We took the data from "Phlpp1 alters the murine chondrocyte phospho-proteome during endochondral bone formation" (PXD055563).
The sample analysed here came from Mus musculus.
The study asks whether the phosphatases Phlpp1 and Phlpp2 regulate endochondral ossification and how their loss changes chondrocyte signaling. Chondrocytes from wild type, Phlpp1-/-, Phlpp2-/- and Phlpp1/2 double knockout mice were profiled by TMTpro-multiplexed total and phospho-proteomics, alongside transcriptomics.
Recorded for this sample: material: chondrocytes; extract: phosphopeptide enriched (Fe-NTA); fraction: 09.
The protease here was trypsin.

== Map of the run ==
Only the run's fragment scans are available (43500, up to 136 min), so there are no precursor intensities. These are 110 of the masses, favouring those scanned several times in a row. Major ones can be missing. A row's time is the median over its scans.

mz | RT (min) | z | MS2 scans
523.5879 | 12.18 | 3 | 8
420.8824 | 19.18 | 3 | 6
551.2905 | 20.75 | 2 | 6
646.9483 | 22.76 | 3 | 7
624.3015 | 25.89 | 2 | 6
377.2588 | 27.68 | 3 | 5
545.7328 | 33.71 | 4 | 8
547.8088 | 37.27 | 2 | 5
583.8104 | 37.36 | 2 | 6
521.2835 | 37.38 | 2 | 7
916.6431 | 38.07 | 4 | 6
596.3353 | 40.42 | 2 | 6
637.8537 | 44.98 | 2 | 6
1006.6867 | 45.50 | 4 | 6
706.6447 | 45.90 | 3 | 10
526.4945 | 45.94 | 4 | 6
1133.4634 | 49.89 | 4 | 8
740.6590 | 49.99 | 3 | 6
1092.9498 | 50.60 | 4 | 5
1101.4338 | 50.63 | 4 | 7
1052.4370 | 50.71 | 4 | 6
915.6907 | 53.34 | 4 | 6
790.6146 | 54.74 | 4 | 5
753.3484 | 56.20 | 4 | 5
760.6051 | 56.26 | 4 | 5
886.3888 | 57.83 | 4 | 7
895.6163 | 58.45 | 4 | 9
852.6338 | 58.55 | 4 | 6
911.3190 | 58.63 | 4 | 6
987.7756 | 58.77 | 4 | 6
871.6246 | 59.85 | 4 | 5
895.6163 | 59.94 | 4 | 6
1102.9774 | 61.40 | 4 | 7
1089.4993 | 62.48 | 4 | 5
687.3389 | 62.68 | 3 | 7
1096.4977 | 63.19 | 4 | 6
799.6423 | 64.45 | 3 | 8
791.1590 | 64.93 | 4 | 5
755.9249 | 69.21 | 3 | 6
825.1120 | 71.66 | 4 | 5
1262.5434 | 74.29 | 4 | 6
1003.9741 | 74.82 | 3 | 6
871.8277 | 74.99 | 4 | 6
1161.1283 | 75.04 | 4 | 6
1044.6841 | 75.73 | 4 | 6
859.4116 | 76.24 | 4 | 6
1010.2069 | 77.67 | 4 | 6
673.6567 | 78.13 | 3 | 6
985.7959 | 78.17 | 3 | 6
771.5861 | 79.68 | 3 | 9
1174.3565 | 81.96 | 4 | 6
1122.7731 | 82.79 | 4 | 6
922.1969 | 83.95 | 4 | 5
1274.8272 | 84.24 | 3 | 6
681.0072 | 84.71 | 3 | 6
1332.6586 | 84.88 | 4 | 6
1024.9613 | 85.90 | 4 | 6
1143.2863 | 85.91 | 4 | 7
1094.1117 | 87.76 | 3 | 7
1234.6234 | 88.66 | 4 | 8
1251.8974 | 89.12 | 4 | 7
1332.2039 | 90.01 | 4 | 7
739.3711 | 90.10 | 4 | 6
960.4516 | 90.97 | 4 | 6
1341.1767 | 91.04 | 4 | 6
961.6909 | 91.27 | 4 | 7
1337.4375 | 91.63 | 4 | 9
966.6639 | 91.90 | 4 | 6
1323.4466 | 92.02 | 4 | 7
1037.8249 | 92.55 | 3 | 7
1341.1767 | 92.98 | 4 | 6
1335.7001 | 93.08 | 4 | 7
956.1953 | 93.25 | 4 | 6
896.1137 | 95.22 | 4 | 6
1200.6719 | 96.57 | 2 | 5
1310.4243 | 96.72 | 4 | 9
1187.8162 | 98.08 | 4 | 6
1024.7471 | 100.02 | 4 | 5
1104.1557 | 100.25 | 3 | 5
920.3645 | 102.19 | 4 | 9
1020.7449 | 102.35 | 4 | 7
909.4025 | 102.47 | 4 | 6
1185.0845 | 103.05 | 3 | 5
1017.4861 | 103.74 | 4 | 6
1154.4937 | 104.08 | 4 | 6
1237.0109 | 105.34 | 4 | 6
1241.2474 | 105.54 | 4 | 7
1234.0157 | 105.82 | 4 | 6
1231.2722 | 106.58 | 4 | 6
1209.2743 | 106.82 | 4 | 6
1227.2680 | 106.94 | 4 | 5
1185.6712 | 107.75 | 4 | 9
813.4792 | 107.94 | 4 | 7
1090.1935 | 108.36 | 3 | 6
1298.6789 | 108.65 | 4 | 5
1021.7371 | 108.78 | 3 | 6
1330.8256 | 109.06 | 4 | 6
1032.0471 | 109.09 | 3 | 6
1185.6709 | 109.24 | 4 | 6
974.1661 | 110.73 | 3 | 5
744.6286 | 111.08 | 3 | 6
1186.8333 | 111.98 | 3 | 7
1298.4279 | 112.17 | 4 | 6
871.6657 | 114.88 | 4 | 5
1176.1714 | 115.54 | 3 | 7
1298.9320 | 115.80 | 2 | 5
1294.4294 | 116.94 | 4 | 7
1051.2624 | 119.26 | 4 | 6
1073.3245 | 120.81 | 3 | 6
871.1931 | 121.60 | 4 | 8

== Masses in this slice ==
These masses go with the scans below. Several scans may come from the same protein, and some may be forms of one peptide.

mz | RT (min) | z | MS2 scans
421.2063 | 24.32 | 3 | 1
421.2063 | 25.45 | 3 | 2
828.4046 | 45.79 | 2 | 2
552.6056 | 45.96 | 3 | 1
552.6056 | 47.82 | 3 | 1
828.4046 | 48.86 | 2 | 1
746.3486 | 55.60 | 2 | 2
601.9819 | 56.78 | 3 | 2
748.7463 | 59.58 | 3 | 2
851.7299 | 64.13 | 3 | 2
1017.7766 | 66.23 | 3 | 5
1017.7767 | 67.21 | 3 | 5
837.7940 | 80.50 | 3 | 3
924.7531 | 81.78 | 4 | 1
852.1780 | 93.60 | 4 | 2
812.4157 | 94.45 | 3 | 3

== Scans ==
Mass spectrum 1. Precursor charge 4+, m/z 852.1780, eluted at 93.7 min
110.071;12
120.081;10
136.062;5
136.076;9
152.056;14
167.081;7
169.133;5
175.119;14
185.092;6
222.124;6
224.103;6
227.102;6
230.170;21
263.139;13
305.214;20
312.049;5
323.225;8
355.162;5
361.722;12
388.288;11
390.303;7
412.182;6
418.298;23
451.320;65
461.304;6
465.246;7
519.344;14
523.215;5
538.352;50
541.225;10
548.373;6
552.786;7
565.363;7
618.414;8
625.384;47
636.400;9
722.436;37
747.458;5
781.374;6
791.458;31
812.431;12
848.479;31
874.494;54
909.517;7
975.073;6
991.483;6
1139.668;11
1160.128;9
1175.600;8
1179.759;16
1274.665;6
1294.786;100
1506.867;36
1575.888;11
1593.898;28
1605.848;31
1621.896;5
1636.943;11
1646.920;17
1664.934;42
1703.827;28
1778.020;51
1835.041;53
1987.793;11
Candidate: (tmtpro)-ITVEK(tmtpro)DPDSALGIS(ph)DGETS(ph)PSSK(tmtpro)
Probability: 55%
Also possible: (tmtpro)-ITVEK(tmtpro)DPDSALGISDGET(ph)S(ph)PSSK(tmtpro) (40%)
Source protein: Cordon-bleu protein-like 1 (Cobll1, Q3UMF0)
Interpreted peaks for the first candidate: 451.320 (y1), 538.352 (y2), 625.384 (y3), 722.436 (y4), 361.722 (y4²⁺), 418.298 (b1), 519.344 (b2), 618.414 (b3), 747.458 (b4), 1179.759 (b5), 1294.786 (b6), 1506.867 (b8), 1593.898 (b9), 1664.934 (b10), 1778.020 (b11), 1835.041 (b12), 791.458 (y5-H3PO4), 1575.888 (b9-H2O), 1646.920 (b10-H2O), 909.517 (b12-NH3²⁺), 390.303 (a1), 1636.943 (a10), 167.081 (internal-PS-H2O), 185.092 (internal-PS), 305.214 (intact tag)

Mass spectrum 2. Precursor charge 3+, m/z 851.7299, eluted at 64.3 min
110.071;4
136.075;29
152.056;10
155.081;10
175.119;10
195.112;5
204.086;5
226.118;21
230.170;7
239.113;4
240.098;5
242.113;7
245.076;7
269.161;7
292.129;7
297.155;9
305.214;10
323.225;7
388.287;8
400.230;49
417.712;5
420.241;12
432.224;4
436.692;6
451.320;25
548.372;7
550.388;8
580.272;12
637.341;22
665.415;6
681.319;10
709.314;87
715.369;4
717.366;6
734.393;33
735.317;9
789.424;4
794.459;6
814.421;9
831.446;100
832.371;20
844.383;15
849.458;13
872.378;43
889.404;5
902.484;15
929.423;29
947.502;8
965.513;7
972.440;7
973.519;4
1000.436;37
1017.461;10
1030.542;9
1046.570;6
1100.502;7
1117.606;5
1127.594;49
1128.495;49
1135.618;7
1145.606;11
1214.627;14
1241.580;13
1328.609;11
Candidate: (tmtpro)-DC(cam)EYQQISPGAAPPPAS(ph)PGAR
Probability: 99%
Also possible: none
Source protein: Palmitoyltransferase ZDHHC18 (Zdhhc18, Q5Y5T2)
Interpreted peaks: 175.119 (y1), 400.230 (y4), 735.317 (y7), 832.371 (y8), 929.423 (y9), 420.241 (b1), 580.272 (b2), 709.314 (b3), 872.378 (b4), 1000.436 (b5), 1128.495 (b6), 1241.580 (b7), 1328.609 (b8), 637.341 (y7-H3PO4), 734.393 (y8-H3PO4), 831.446 (y9-H3PO4), 902.484 (y10-H3PO4), 973.519 (y11-H3PO4), 1030.542 (y12-H3PO4), 1127.594 (y13-H3PO4), 1214.627 (y14-H3PO4), 681.319 (a3), 844.383 (a4), 972.440 (a5), 1100.502 (a6), 155.081 (internal-PG), 195.112 (internal-PP), 226.118 (internal-PGA), 242.113 (internal-SPG), 292.129 (internal-YQ), 297.155 (internal-PGAA), 136.075 (Y immonium), 305.214 (intact tag)

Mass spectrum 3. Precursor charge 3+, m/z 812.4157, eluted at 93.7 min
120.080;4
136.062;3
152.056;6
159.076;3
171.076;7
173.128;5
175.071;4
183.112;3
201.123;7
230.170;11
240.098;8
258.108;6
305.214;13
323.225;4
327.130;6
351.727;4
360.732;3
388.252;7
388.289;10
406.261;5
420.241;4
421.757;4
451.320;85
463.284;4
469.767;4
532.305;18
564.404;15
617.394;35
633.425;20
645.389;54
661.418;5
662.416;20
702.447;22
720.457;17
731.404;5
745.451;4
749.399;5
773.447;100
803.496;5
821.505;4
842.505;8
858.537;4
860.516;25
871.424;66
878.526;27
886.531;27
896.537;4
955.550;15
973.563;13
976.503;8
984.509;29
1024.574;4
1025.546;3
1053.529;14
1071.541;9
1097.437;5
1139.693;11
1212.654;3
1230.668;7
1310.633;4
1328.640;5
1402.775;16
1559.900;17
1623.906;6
Candidate: (tmtpro)-TGS(ph)LQLSSTSIGTSS(ph)LK(tmtpro)
Probability: 98%
Also possible: none
Source protein: Cordon-bleu protein-like 1 (Cobll1, Q3UMF0)
Interpreted peaks: 451.320 (y1), 564.404 (y2), 731.404 (y3), 976.503 (y6), 406.261 (b1), 463.284 (b2), 871.424 (b5), 984.509 (b6), 1071.541 (b7), 633.425 (y3-H3PO4), 720.457 (y4-H3PO4), 360.732 (y4-H3PO4²⁺), 821.505 (y5-H3PO4), 878.526 (y6-H3PO4), 532.305 (b3-H3PO4), 645.389 (b4-H3PO4), 773.447 (b5-H3PO4), 886.531 (b6-H3PO4), 973.563 (b7-H3PO4), 1053.529 (b7-H2O), 1328.640 (b10-H2O), 159.076 (internal-GT), 173.128 (internal-LS-CO), 175.071 (internal-SS), 183.112 (internal-LS-H2O), 201.123 (internal-LS), 305.214 (intact tag)

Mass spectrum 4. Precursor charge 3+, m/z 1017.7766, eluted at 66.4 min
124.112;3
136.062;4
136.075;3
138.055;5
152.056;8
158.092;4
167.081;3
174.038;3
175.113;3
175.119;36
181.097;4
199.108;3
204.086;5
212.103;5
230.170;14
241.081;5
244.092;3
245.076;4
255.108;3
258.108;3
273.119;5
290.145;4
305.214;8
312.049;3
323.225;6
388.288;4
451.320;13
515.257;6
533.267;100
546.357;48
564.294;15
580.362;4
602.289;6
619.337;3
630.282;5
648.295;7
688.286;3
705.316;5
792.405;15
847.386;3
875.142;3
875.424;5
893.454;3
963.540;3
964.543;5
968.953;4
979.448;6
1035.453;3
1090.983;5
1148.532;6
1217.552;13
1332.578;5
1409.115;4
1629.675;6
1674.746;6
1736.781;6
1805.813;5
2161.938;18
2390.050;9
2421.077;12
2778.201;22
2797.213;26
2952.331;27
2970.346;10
Candidate: (tmtpro)-GSDLDTQEEGERDSLC(cam)GLGN(deam)GS(ph)VDR
Probability: 90%
Also possible: none
Source protein: RNA polymerase II subunit A C-terminal domain phosphatase (Ctdp1, Q7TSG2)
Interpreted peaks: 175.119 (y1), 290.145 (y2), 564.294 (b3), 792.405 (b5), 893.454 (b6), 1736.781 (b13), 968.953 (b15²⁺), 158.092 (y1-NH3), 273.119 (y2-NH3), 515.257 (y5-H3PO4), 630.282 (y6-H3PO4), 1217.552 (y12-H3PO4), 1332.578 (y13-H3PO4), 1674.746 (y16-H3PO4), 2161.938 (y20-H3PO4), 2390.050 (y22-H3PO4), 1805.813 (b14-H2O), 2421.077 (b20-H2O), 305.214 (intact tag)

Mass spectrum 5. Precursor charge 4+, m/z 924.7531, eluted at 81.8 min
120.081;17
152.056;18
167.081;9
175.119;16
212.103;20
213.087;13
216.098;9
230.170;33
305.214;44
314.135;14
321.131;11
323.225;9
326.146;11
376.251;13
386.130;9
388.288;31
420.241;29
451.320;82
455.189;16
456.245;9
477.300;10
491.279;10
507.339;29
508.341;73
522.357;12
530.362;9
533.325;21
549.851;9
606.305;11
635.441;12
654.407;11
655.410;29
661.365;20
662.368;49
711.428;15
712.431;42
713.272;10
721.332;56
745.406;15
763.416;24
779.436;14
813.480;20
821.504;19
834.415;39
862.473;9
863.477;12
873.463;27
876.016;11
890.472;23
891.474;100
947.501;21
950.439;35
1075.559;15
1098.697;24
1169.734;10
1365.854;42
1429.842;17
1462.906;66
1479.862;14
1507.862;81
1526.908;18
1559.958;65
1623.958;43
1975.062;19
Candidate: (tmtpro)-ADDDIIQK(tmtpro)PAETS(ph)PPPVAPK(tmtpro)PM(ox)TLR
Probability: 80%
Also possible: (tmtpro)-ADDDIIQK(tmtpro)PAET(ph)SPPPVAPK(tmtpro)PM(ox)TLR (20%)
Source protein: Cordon-bleu protein-like 1 (Cobll1, Q3UMF0)
Interpreted peaks for the first candidate: 175.119 (y1), 533.325 (y6²⁺), 1429.842 (y10), 1526.908 (y11), 1623.958 (y12), 376.251 (b1), 491.279 (b2), 606.305 (b3), 721.332 (b4), 834.415 (b5), 947.501 (b6), 1075.559 (b7), 1507.862 (b8), 1098.697 (y7-CH4SO), 1169.734 (y8-CH4SO), 1365.854 (y10-CH4SO), 1462.906 (y11-CH4SO), 1559.958 (y12-CH4SO), 1975.062 (b13-H3PO4), 1479.862 (a8), 305.214 (intact tag)

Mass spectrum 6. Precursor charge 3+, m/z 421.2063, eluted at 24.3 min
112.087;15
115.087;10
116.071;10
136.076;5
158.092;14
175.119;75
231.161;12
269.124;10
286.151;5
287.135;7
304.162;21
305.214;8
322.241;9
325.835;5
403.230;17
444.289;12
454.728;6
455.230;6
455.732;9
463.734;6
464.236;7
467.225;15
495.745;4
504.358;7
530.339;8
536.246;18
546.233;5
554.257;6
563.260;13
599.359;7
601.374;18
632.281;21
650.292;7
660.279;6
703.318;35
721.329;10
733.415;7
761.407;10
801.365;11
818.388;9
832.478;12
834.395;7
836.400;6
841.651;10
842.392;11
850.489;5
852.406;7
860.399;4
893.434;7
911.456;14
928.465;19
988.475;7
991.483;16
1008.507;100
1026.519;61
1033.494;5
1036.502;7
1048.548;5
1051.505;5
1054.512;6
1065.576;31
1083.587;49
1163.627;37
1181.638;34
Candidate: (tmtpro)-RAS(ph)C(cam)VER
Probability: 99%
Also possible: none
Source protein: Cordon-bleu protein-like 1 (Cobll1, Q3UMF0)
Interpreted peaks: 175.119 (y1), 304.162 (y2), 403.230 (y3), 563.260 (y4), 231.161 (b1²⁺), 158.092 (y1-NH3), 286.151 (y2-H2O), 287.135 (y2-NH3), 546.233 (y4-NH3), 632.281 (y5-H3PO4), 703.318 (y6-H3PO4), 601.374 (b3-H3PO4), 761.407 (b4-H3PO4), 504.358 (a2), 112.087 (R-NH3 immonium), 305.214 (intact tag)

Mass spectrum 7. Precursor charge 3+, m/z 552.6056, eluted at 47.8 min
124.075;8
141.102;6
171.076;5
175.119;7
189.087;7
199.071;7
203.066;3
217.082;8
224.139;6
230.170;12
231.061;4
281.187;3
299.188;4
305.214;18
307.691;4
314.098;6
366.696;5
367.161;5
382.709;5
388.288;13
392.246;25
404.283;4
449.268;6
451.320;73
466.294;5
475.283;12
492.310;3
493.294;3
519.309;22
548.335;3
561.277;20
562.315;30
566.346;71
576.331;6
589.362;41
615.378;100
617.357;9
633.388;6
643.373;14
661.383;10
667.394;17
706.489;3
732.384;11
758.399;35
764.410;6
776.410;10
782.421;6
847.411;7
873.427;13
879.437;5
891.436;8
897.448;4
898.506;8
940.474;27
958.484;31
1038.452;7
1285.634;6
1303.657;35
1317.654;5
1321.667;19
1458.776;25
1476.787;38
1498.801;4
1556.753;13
Candidate: (tmtpro)-STS(ph)VDDTDK(tmtpro)
Probability: 95%
Also possible: none
Source protein: Cordon-bleu protein-like 1 (Cobll1, Q3UMF0)
Interpreted peaks: 451.320 (y1), 566.346 (y2), 667.394 (y3), 782.421 (y4), 897.448 (y5), 392.246 (b1), 493.294 (b2), 548.335 (y2-H2O), 764.410 (y4-H2O), 382.709 (y4-H2O²⁺), 879.437 (y5-H2O), 475.283 (b2-H2O), 562.315 (b3-H3PO4), 661.383 (b4-H3PO4), 776.410 (b5-H3PO4), 891.436 (b6-H3PO4), 305.214 (intact tag)

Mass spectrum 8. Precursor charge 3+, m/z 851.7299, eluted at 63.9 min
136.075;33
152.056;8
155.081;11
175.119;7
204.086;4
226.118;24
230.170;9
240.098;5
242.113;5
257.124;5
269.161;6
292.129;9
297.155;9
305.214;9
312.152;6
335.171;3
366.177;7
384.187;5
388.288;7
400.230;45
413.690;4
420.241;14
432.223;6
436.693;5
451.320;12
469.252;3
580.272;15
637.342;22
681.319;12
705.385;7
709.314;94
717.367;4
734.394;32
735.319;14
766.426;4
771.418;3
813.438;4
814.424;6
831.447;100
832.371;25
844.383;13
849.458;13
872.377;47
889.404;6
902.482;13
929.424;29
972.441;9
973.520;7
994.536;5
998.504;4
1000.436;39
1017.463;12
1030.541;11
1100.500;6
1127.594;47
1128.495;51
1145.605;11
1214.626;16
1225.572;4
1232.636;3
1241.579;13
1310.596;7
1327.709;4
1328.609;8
The same precursor as scan 2 and at about the same time. Shared peaks include that scan's b6, b7, b8, y1, y4, y7, y8 and y9.
Candidate: (tmtpro)-DC(cam)EYQQISPGAAPPPAS(ph)PGAR
Probability: 99%
Also possible: none
Source protein: Palmitoyltransferase ZDHHC18 (Zdhhc18, Q5Y5T2)
Interpreted peaks: 175.119 (y1), 400.230 (y4), 735.319 (y7), 832.371 (y8), 929.424 (y9), 1225.572 (y13), 420.241 (b1), 580.272 (b2), 709.314 (b3), 872.377 (b4), 1000.436 (b5), 1128.495 (b6), 1241.579 (b7), 1328.609 (b8), 469.252 (y5-H3PO4), 637.342 (y7-H3PO4), 734.394 (y8-H3PO4), 831.447 (y9-H3PO4), 902.482 (y10-H3PO4), 973.520 (y11-H3PO4), 1030.541 (y12-H3PO4), 1127.594 (y13-H3PO4), 1214.626 (y14-H3PO4), 1327.709 (y15-H3PO4), 1310.596 (b8-H2O), 681.319 (a3), 844.383 (a4), 972.441 (a5), 1100.500 (a6), 155.081 (internal-PG), 226.118 (internal-PGA), 242.113 (internal-SPG), 257.124 (internal-QQ), 292.129 (internal-YQ), 297.155 (internal-PGAA), 136.075 (Y immonium), 305.214 (intact tag)

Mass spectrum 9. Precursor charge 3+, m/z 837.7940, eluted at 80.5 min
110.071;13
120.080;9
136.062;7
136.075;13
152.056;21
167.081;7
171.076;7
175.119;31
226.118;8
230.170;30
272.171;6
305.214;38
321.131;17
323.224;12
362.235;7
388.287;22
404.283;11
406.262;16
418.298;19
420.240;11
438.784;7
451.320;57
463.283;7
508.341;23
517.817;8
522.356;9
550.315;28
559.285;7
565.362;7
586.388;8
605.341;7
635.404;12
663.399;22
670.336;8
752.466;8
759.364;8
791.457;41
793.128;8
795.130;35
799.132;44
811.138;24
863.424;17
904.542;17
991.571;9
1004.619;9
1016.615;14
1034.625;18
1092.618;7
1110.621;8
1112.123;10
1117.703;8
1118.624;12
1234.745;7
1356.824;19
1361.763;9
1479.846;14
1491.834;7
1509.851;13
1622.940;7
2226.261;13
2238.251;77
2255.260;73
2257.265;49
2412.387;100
Candidate: (tmtpro)-TGSLQLSSTSIGTSS(ph)LK(tmtpro)R
Probability: 45%
Also possible: (tmtpro)-TGSLQLSSTSIGTS(ph)SLK(tmtpro)R (45%); (tmtpro)-TGSLQLSSTSIGT(ph)SSLK(tmtpro)R (5%)
Source protein: Cordon-bleu protein-like 1 (Cobll1, Q3UMF0)
Interpreted peaks for the first candidate: 175.119 (y1), 406.262 (b1), 463.283 (b2), 550.315 (b3), 663.399 (b4), 791.457 (b5), 904.542 (b6), 991.571 (b7), 438.784 (y5-H3PO4²⁺), 1034.625 (y7-H3PO4), 517.817 (y7-H3PO4²⁺), 1234.745 (y9-H3PO4), 1509.851 (y12-H3PO4), 1622.940 (y13-H3PO4), 1361.763 (b11-H2O), 635.404 (a4), 305.214 (intact tag)

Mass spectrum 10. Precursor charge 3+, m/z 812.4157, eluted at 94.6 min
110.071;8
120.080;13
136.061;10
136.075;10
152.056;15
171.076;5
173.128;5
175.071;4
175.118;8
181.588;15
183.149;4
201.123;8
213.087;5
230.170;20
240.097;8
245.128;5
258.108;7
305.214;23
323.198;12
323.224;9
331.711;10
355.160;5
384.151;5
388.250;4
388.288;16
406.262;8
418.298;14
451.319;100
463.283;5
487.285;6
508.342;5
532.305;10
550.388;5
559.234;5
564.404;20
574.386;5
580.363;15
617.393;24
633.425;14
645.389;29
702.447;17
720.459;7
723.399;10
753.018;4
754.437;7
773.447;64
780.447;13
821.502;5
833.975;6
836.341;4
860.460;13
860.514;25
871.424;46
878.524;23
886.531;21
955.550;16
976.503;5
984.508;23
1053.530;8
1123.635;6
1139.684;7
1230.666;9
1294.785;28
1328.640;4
The same precursor as scan 3. Recurring here: that scan's b1, b2, b5, b6, y1, y2 and y6.
Candidate: (tmtpro)-TGS(ph)LQLSSTSIGTSS(ph)LK(tmtpro)
Probability: 90%
Also possible: (tmtpro)-TGS(ph)LQLSSTSIGTS(ph)SLK(tmtpro) (10%)
Source protein: Cordon-bleu protein-like 1 (Cobll1, Q3UMF0)
Interpreted peaks for the first candidate: 451.319 (y1), 564.404 (y2), 976.503 (y6), 406.262 (b1), 463.283 (b2), 871.424 (b5), 984.508 (b6), 633.425 (y3-H3PO4), 720.459 (y4-H3PO4), 821.502 (y5-H3PO4), 878.524 (y6-H3PO4), 532.305 (b3-H3PO4), 645.389 (b4-H3PO4), 773.447 (b5-H3PO4), 886.531 (b6-H3PO4), 1053.530 (b7-H2O), 1328.640 (b10-H2O), 173.128 (internal-LS-CO), 175.071 (internal-SS), 201.123 (internal-LS), 305.214 (intact tag)

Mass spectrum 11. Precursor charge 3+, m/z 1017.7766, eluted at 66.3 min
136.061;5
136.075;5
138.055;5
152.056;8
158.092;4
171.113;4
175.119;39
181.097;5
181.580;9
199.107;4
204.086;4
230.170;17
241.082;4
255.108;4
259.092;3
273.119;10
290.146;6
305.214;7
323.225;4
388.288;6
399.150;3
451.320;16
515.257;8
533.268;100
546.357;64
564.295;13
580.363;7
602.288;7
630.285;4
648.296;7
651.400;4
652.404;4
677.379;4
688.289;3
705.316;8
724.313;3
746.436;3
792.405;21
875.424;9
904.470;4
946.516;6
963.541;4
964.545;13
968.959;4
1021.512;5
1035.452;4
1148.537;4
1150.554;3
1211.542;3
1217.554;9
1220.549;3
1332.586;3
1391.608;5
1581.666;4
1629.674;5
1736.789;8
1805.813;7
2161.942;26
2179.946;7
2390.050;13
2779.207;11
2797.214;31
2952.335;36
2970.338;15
Same precursor as scan 4 and at about the same time. A modification may sit on another residue here, which would move the fragments between the two sites. Shared peaks include that scan's b3, b5, b13, y1 and y2.
Candidate: (tmtpro)-GSDLDTQEEGERDS(ph)LC(cam)GLGN(deam)GSVDR
Probability: 90%
Also possible: none
Source protein: RNA polymerase II subunit A C-terminal domain phosphatase (Ctdp1, Q7TSG2)
Interpreted peaks: 175.119 (y1), 290.146 (y2), 533.268 (y5), 648.296 (y6), 705.316 (y7), 875.424 (y9), 1035.452 (y10), 1148.537 (y11), 564.295 (b3), 677.379 (b4), 792.405 (b5), 1021.512 (b7), 1150.554 (b8), 1736.789 (b13), 158.092 (y1-NH3), 273.119 (y2-NH3), 515.257 (y5-H2O), 630.285 (y6-H2O), 688.289 (y7-NH3), 1217.554 (y12-H3PO4), 1332.586 (y13-H3PO4), 2161.942 (y20-H3PO4), 2390.050 (y22-H3PO4), 1805.813 (b14-H3PO4), 2779.207 (b24-H3PO4), 171.113 (internal-GL), 241.082 (internal-EE-H2O), 259.092 (internal-EE), 305.214 (intact tag)

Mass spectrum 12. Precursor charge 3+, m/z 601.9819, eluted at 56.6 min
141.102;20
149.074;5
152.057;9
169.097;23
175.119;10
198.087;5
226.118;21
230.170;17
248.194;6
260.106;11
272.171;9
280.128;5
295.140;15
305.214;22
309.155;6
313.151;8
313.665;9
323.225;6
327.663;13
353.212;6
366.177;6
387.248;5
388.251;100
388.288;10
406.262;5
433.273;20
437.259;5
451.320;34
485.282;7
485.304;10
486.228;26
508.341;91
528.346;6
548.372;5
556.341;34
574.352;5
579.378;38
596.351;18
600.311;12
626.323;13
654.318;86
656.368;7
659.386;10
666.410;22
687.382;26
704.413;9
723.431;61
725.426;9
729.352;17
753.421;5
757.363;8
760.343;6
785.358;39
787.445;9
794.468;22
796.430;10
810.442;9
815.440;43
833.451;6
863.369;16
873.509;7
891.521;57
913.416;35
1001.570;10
Candidate: (tmtpro)-T(ph)PAMQPAGSAGK(tmtpro)
Probability: 99%
Also possible: none
Source protein: Cordon-bleu protein-like 1 (Cobll1, Q3UMF0)
Interpreted peaks: 451.320 (y1), 508.341 (y2), 579.378 (y3), 666.410 (y4), 723.431 (y5), 794.468 (y6), 891.521 (y7), 486.228 (b1), 654.318 (b3), 785.358 (b4), 913.416 (b5), 353.212 (y5-H2O²⁺), 873.509 (y7-H2O), 437.259 (y7-H2O²⁺), 1001.570 (y8-H2O), 485.304 (b2-H3PO4), 556.341 (b3-H3PO4), 687.382 (b4-H3PO4), 815.440 (b5-H3PO4), 626.323 (a3), 757.363 (a4), 141.102 (internal-PA-CO), 169.097 (internal-PA), 226.118 (internal-QP), 260.106 (internal-MQ), 313.151 (internal-PAGS), 305.214 (intact tag)

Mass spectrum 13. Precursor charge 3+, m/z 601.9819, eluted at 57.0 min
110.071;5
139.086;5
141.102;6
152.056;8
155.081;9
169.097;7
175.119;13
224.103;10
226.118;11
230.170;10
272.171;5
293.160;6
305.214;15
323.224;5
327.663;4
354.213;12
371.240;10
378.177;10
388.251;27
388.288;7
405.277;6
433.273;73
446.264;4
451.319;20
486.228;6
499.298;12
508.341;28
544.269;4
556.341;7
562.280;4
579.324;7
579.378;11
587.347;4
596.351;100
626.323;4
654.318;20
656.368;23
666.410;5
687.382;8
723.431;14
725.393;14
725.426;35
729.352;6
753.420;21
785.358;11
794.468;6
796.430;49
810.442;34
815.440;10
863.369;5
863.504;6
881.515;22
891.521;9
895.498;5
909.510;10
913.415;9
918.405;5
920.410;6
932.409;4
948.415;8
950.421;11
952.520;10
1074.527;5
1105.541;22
Same precursor as scan 12 and at about the same time. Shared peaks include scan 12's b5, y1, y2, y3, y4, y5, y6 and y7.
Candidate: (tmtpro)-T(ph)PAMQPAGSAGK(tmtpro)
Probability: 99%
Also possible: none
Source protein: Cordon-bleu protein-like 1 (Cobll1, Q3UMF0)
Interpreted peaks: 451.319 (y1), 508.341 (y2), 579.378 (y3), 666.410 (y4), 723.431 (y5), 794.468 (y6), 891.521 (y7), 446.264 (y7²⁺), 486.228 (b1), 654.318 (b3), 785.358 (b4), 913.415 (b5), 556.341 (b3-H3PO4), 687.382 (b4-H3PO4), 815.440 (b5-H3PO4), 626.323 (a3), 305.214 (intact tag)

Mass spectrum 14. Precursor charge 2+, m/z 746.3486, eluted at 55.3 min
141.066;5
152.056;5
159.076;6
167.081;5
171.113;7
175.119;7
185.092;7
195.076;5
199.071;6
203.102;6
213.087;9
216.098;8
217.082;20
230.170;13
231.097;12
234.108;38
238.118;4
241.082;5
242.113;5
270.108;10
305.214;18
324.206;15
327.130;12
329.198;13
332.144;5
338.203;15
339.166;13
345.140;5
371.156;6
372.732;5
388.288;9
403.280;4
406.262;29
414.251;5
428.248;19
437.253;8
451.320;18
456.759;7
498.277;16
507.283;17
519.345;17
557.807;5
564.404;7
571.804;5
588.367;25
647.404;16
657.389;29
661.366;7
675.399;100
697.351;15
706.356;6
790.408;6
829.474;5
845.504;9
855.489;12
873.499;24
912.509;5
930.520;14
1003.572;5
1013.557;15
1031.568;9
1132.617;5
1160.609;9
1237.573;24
Candidate: (tmtpro)-TLS(ph)SPTGTETN
Probability: 45%
Also possible: (tmtpro)-TLSS(ph)PTGTETN (35%)
Source protein: Cordon-bleu protein-like 1 (Cobll1, Q3UMF0), if the peptide is right
Interpreted peaks for the first candidate: 234.108 (y2), 406.262 (b1), 519.345 (b2), 216.098 (y2-H2O), 217.082 (y2-NH3), 345.140 (y3-H2O), 588.367 (b3-H3PO4), 675.399 (b4-H3PO4), 873.499 (b6-H3PO4), 930.520 (b7-H3PO4), 1031.568 (b8-H3PO4), 1160.609 (b9-H3PO4), 697.351 (prec-H3PO4²⁺), 332.144 (internal-TET), 305.214 (intact tag)

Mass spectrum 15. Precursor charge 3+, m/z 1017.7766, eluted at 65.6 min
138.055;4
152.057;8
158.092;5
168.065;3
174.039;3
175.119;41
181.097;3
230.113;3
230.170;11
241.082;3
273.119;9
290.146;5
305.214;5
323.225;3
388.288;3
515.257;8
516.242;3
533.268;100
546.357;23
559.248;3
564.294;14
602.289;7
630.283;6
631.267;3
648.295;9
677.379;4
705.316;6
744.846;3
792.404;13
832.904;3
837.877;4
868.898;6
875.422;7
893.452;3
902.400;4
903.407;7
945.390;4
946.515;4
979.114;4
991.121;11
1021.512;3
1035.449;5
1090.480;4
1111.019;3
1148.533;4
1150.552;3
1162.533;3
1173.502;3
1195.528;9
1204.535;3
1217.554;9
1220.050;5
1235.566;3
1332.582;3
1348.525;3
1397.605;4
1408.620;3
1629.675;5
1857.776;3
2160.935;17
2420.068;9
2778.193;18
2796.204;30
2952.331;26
The same precursor as scan 4. The peaks in common include scan 4's b3, b5, b6, y1 and y2.
Candidate: (tmtpro)-GSDLDTQEEGERDSLC(cam)GLGN(deam)GS(ph)VDR
Probability: 90%
Also possible: none
Source protein: RNA polymerase II subunit A C-terminal domain phosphatase (Ctdp1, Q7TSG2)
Interpreted peaks: 175.119 (y1), 290.146 (y2), 564.294 (b3), 677.379 (b4), 792.404 (b5), 893.452 (b6), 1021.512 (b7), 1150.552 (b8), 868.898 (b13²⁺), 1162.533 (b19²⁺), 1220.050 (b20²⁺), 158.092 (y1-NH3), 273.119 (y2-NH3), 515.257 (y5-H3PO4), 630.283 (y6-H3PO4), 1217.554 (y12-H3PO4), 1332.582 (y13-H3PO4), 744.846 (y14-H3PO4²⁺), 837.877 (y16-H3PO4²⁺), 902.400 (y17-H3PO4²⁺), 1195.528 (y22-H3PO4²⁺), 903.407 (b14-H2O²⁺), 305.214 (intact tag)

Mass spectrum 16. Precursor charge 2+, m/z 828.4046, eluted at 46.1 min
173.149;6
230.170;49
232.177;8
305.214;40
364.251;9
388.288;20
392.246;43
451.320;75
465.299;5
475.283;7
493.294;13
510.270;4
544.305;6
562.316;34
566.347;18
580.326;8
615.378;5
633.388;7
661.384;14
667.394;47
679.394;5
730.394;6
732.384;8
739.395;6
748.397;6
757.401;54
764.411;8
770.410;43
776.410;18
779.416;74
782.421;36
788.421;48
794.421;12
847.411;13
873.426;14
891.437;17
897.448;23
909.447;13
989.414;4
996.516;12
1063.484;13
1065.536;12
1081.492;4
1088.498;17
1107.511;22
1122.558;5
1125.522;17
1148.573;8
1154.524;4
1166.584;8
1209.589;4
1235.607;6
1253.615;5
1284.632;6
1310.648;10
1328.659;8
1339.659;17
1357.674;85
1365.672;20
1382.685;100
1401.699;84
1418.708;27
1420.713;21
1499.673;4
Same neutral mass as scan 7, at another charge, but 2 min earlier. Recurring here: that scan's b1, b2, y1, y2, y3, y4 and y5.
Candidate: (tmtpro)-STS(ph)VDDTDK(tmtpro)
Probability: 99%
Also possible: none
Source protein: Cordon-bleu protein-like 1 (Cobll1, Q3UMF0)
Interpreted peaks: 451.320 (y1), 566.347 (y2), 667.394 (y3), 782.421 (y4), 897.448 (y5), 996.516 (y6), 392.246 (b1), 493.294 (b2), 989.414 (b6), 764.411 (y4-H2O), 1065.536 (y7-H3PO4), 1166.584 (y8-H3PO4), 475.283 (b2-H2O), 562.316 (b3-H3PO4), 661.384 (b4-H3PO4), 776.410 (b5-H3PO4), 891.437 (b6-H3PO4), 1107.511 (b8-H3PO4), 364.251 (a1), 465.299 (a2), 779.416 (prec-H3PO4²⁺), 305.214 (intact tag)

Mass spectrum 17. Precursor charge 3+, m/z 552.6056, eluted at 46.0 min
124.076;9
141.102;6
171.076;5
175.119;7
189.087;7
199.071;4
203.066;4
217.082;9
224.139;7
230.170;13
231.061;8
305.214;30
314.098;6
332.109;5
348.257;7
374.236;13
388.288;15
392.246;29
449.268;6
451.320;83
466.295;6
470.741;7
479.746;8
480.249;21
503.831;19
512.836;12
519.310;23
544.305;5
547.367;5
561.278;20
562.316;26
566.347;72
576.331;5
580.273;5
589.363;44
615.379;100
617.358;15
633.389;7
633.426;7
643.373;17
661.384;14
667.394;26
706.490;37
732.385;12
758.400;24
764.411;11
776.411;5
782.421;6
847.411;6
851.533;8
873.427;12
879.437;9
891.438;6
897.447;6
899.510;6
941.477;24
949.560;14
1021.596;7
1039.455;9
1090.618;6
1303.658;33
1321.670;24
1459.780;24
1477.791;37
Same precursor as scan 7, but 2 min earlier. Shared peaks include that scan's b1, y1, y2, y3, y4 and y5.
Candidate: (tmtpro)-STS(ph)VDDTDK(tmtpro)
Probability: 60%
Also possible: (tmtpro)-ST(ph)SVDDTDK(tmtpro) (35%)
Source protein: Cordon-bleu protein-like 1 (Cobll1, Q3UMF0)
Interpreted peaks for the first candidate: 451.320 (y1), 566.347 (y2), 667.394 (y3), 782.421 (y4), 897.447 (y5), 392.246 (b1), 764.411 (y4-H2O), 879.437 (y5-H2O), 562.316 (b3-H3PO4), 661.384 (b4-H3PO4), 776.411 (b5-H3PO4), 891.438 (b6-H3PO4), 314.098 (internal-DDT-H2O), 332.109 (internal-DDT), 305.214 (intact tag)

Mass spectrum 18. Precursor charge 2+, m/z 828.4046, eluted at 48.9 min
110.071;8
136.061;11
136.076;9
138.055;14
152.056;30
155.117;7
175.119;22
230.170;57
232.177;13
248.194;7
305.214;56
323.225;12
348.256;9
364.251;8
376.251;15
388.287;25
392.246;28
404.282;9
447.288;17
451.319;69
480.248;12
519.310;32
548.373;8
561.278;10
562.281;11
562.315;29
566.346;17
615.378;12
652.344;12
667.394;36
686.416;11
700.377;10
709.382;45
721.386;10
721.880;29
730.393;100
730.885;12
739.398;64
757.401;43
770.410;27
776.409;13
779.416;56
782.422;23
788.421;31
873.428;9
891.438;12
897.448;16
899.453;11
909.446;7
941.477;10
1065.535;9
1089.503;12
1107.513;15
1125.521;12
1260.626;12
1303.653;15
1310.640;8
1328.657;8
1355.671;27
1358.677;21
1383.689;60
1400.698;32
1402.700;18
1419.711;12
Same precursor as scan 16, but 3 min later. The peaks in common include scan 16's b1, y1, y2, y3, y4 and y5.
Candidate: (tmtpro)-STS(ph)VDDTDK(tmtpro)
Probability: 80%
Also possible: (tmtpro)-ST(ph)SVDDTDK(tmtpro) (15%)
Source protein: Cordon-bleu protein-like 1 (Cobll1, Q3UMF0)
Interpreted peaks for the first candidate: 451.319 (y1), 566.346 (y2), 667.394 (y3), 782.422 (y4), 897.448 (y5), 392.246 (b1), 1065.535 (y7-H3PO4), 562.315 (b3-H3PO4), 776.409 (b5-H3PO4), 891.438 (b6-H3PO4), 1107.513 (b8-H3PO4), 364.251 (a1), 779.416 (prec-H3PO4²⁺), 305.214 (intact tag)

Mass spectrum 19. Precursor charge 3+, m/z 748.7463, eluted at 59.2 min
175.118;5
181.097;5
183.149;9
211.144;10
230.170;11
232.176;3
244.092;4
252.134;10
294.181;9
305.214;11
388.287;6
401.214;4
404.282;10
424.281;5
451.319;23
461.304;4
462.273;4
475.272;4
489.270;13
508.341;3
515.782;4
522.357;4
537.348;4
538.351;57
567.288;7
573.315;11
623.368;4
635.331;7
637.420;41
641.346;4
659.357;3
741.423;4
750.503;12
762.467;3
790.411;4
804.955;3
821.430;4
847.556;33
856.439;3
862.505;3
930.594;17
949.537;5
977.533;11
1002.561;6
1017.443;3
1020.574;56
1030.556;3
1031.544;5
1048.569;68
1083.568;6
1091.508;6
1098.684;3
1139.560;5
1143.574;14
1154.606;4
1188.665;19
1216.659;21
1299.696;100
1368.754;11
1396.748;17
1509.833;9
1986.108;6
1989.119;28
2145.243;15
Candidate: (tmtpro)-REQTASAPAT(ph)PLVSK(tmtpro)
Probability: 99%
Also possible: none
Source protein: Cordon-bleu protein-like 1 (Cobll1, Q3UMF0)
Interpreted peaks: 451.319 (y1), 538.351 (y2), 637.420 (y3), 750.503 (y4), 847.556 (y5), 424.281 (y5²⁺), 977.533 (b6), 489.270 (b6²⁺), 1048.569 (b7), 573.315 (b8²⁺), 1216.659 (b9), 930.594 (y6-H3PO4), 1098.684 (y8-H3PO4), 1030.556 (b7-H2O), 1031.544 (b7-NH3), 515.782 (b7-H2O²⁺), 1299.696 (b10-H3PO4), 1396.748 (b11-H3PO4), 1509.833 (b12-H3PO4), 804.955 (b13-H3PO4²⁺), 949.537 (a6), 1020.574 (a7), 1188.665 (a9), 183.149 (internal-PL-CO), 211.144 (internal-PL), 305.214 (intact tag)

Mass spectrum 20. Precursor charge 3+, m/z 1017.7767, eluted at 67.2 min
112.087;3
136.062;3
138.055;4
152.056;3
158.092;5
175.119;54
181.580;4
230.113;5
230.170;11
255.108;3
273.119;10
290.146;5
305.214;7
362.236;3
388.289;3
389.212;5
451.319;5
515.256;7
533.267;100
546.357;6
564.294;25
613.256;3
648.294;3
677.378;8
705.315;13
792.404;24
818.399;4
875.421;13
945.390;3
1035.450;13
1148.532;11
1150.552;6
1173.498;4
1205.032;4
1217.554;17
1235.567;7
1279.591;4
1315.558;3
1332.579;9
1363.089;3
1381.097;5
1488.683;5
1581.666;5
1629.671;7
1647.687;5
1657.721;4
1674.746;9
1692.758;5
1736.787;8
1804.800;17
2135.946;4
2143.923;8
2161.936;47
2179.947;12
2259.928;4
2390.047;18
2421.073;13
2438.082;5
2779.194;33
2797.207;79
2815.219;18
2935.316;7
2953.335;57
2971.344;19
The same precursor as scan 4. A modification may sit on another residue here, which would move the fragments between the two sites. Recurring here: scan 4's b3, b5, b13, y1 and y2.
Candidate: (tmtpro)-GSDLDTQEEGERDS(ph)LC(cam)GLGN(deam)GSVDR
Probability: 90%
Also possible: none
Source protein: RNA polymerase II subunit A C-terminal domain phosphatase (Ctdp1, Q7TSG2)
Interpreted peaks: 175.119 (y1), 290.146 (y2), 389.212 (y3), 533.267 (y5), 648.294 (y6), 705.315 (y7), 818.399 (y8), 875.421 (y9), 1035.450 (y10), 1148.532 (y11), 2259.928 (y20), 362.236 (b1), 564.294 (b3), 677.378 (b4), 792.404 (b5), 1150.552 (b8), 1279.591 (b9), 1736.787 (b13), 158.092 (y1-NH3), 273.119 (y2-NH3), 230.113 (y4-NH3²⁺), 515.256 (y5-H2O), 1217.554 (y12-H3PO4), 1332.579 (y13-H3PO4), 1488.683 (y14-H3PO4), 1674.746 (y16-H3PO4), 2161.936 (y20-H3PO4), 2390.047 (y22-H3PO4), 2135.946 (b17-H3PO4), 2421.073 (b20-H3PO4), 112.087 (R-NH3 immonium), 305.214 (intact tag)

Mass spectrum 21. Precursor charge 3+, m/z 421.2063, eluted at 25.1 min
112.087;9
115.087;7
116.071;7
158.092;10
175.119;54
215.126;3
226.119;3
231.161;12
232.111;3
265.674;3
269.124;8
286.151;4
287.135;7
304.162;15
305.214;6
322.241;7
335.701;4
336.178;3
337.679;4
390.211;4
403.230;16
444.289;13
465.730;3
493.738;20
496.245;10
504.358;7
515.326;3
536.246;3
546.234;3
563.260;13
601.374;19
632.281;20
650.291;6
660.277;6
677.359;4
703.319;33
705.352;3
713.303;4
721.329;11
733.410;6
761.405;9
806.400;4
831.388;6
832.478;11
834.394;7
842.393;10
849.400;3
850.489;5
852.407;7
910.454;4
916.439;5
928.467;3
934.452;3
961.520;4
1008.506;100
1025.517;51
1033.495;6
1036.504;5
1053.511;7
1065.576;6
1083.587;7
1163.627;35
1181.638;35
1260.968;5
Same precursor as scan 6. The peaks in common include scan 6's b1²⁺, y1, y2, y3 and y4.
Candidate: (tmtpro)-RAS(ph)C(cam)VER
Probability: 99%
Also possible: none
Source protein: Cordon-bleu protein-like 1 (Cobll1, Q3UMF0)
Interpreted peaks: 175.119 (y1), 304.162 (y2), 403.230 (y3), 563.260 (y4), 231.161 (b1²⁺), 158.092 (y1-NH3), 286.151 (y2-H2O), 287.135 (y2-NH3), 546.234 (y4-NH3), 632.281 (y5-H3PO4), 703.319 (y6-H3PO4), 515.326 (b2-NH3), 601.374 (b3-H3PO4), 761.405 (b4-H3PO4), 504.358 (a2), 112.087 (R-NH3 immonium), 305.214 (intact tag)

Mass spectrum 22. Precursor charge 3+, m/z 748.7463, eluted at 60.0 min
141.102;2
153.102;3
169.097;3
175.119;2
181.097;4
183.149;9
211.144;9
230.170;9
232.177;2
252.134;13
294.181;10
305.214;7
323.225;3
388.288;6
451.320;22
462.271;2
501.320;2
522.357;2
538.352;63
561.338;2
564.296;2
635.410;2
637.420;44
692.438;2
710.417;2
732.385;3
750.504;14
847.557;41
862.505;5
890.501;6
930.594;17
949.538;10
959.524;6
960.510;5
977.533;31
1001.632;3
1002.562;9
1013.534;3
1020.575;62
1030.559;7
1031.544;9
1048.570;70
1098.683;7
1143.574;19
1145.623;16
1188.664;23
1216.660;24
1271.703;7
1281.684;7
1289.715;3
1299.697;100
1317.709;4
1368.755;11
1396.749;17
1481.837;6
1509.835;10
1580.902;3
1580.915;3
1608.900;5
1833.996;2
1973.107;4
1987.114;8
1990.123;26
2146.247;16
Same precursor as scan 19. The peaks in common include scan 19's b6, b7, b9, y1, y2, y3, y4 and y5.
Candidate: (tmtpro)-REQTASAPAT(ph)PLVSK(tmtpro)
Probability: 99%
Also possible: none
Source protein: Cordon-bleu protein-like 1 (Cobll1, Q3UMF0)
Interpreted peaks: 451.320 (y1), 538.352 (y2), 637.420 (y3), 750.504 (y4), 847.557 (y5), 890.501 (b5), 977.533 (b6), 1048.570 (b7), 1145.623 (b8), 1216.660 (b9), 930.594 (y6-H3PO4), 1001.632 (y7-H3PO4), 501.320 (y7-H3PO4²⁺), 1098.683 (y8-H3PO4), 959.524 (b6-H2O), 960.510 (b6-NH3), 1030.559 (b7-H2O), 1031.544 (b7-NH3), 1299.697 (b10-H3PO4), 1396.749 (b11-H3PO4), 1509.835 (b12-H3PO4), 1608.900 (b13-H3PO4), 862.505 (a5), 949.538 (a6), 1020.575 (a7), 1188.664 (a9), 141.102 (internal-AP-CO), 169.097 (internal-AP), 183.149 (internal-PL-CO), 211.144 (internal-PL), 305.214 (intact tag)

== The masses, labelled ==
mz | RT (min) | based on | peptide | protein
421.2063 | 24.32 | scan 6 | (tmtpro)-RAS(ph)C(cam)VER | Cobll1
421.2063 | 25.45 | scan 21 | (tmtpro)-RAS(ph)C(cam)VER | Cobll1
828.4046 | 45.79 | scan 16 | (tmtpro)-STS(ph)VDDTDK(tmtpro) | Cobll1
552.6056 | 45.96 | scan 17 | (tmtpro)-STS(ph)VDDTDK(tmtpro) (site uncertain) | Cobll1
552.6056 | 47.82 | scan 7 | (tmtpro)-STS(ph)VDDTDK(tmtpro) | Cobll1
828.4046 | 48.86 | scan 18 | (tmtpro)-STS(ph)VDDTDK(tmtpro) (site uncertain) | Cobll1
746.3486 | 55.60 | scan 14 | (tmtpro)-TLS(ph)SPTGTETN (only a guess) | Cobll1, if the peptide is right
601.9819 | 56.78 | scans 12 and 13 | (tmtpro)-T(ph)PAMQPAGSAGK(tmtpro) | Cobll1
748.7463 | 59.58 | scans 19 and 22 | (tmtpro)-REQTASAPAT(ph)PLVSK(tmtpro) | Cobll1
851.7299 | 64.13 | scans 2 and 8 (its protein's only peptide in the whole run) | (tmtpro)-DC(cam)EYQQISPGAAPPPAS(ph)PGAR | Zdhhc18 (rests on one peptide)
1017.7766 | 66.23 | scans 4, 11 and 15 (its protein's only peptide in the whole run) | (tmtpro)-GSDLDTQEEGERDS(ph)LC(cam)GLGN(deam)GSVDR | Ctdp1 (rests on one peptide)
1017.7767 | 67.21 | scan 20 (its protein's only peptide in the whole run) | (tmtpro)-GSDLDTQEEGERDS(ph)LC(cam)GLGN(deam)GSVDR | Ctdp1 (rests on one peptide)
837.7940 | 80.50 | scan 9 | (tmtpro)-TGSLQLSSTSIGTSS(ph)LK(tmtpro)R (site uncertain) | Cobll1
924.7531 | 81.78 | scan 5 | (tmtpro)-ADDDIIQK(tmtpro)PAETS(ph)PPPVAPK(tmtpro)PM(ox)TLR (site uncertain) | Cobll1
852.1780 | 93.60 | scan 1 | (tmtpro)-ITVEK(tmtpro)DPDSALGIS(ph)DGETS(ph)PSSK(tmtpro) (site uncertain) | Cobll1
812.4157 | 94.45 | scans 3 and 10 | (tmtpro)-TGS(ph)LQLSSTSIGTSS(ph)LK(tmtpro) | Cobll1

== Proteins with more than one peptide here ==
- Scans 1, 3, 5, 6, 7, 9, 10, 12, 13, 16, 17, 18, 19, 21 and 22: 8 peptides of Cordon-bleu protein-like 1 (Cobll1, Q3UMF0). These scans cover residues 16-27, 295-309, 357-372, 382-399, 533-555 and 1016-1040 of its 1273 residues. Scan 14 may belong here too.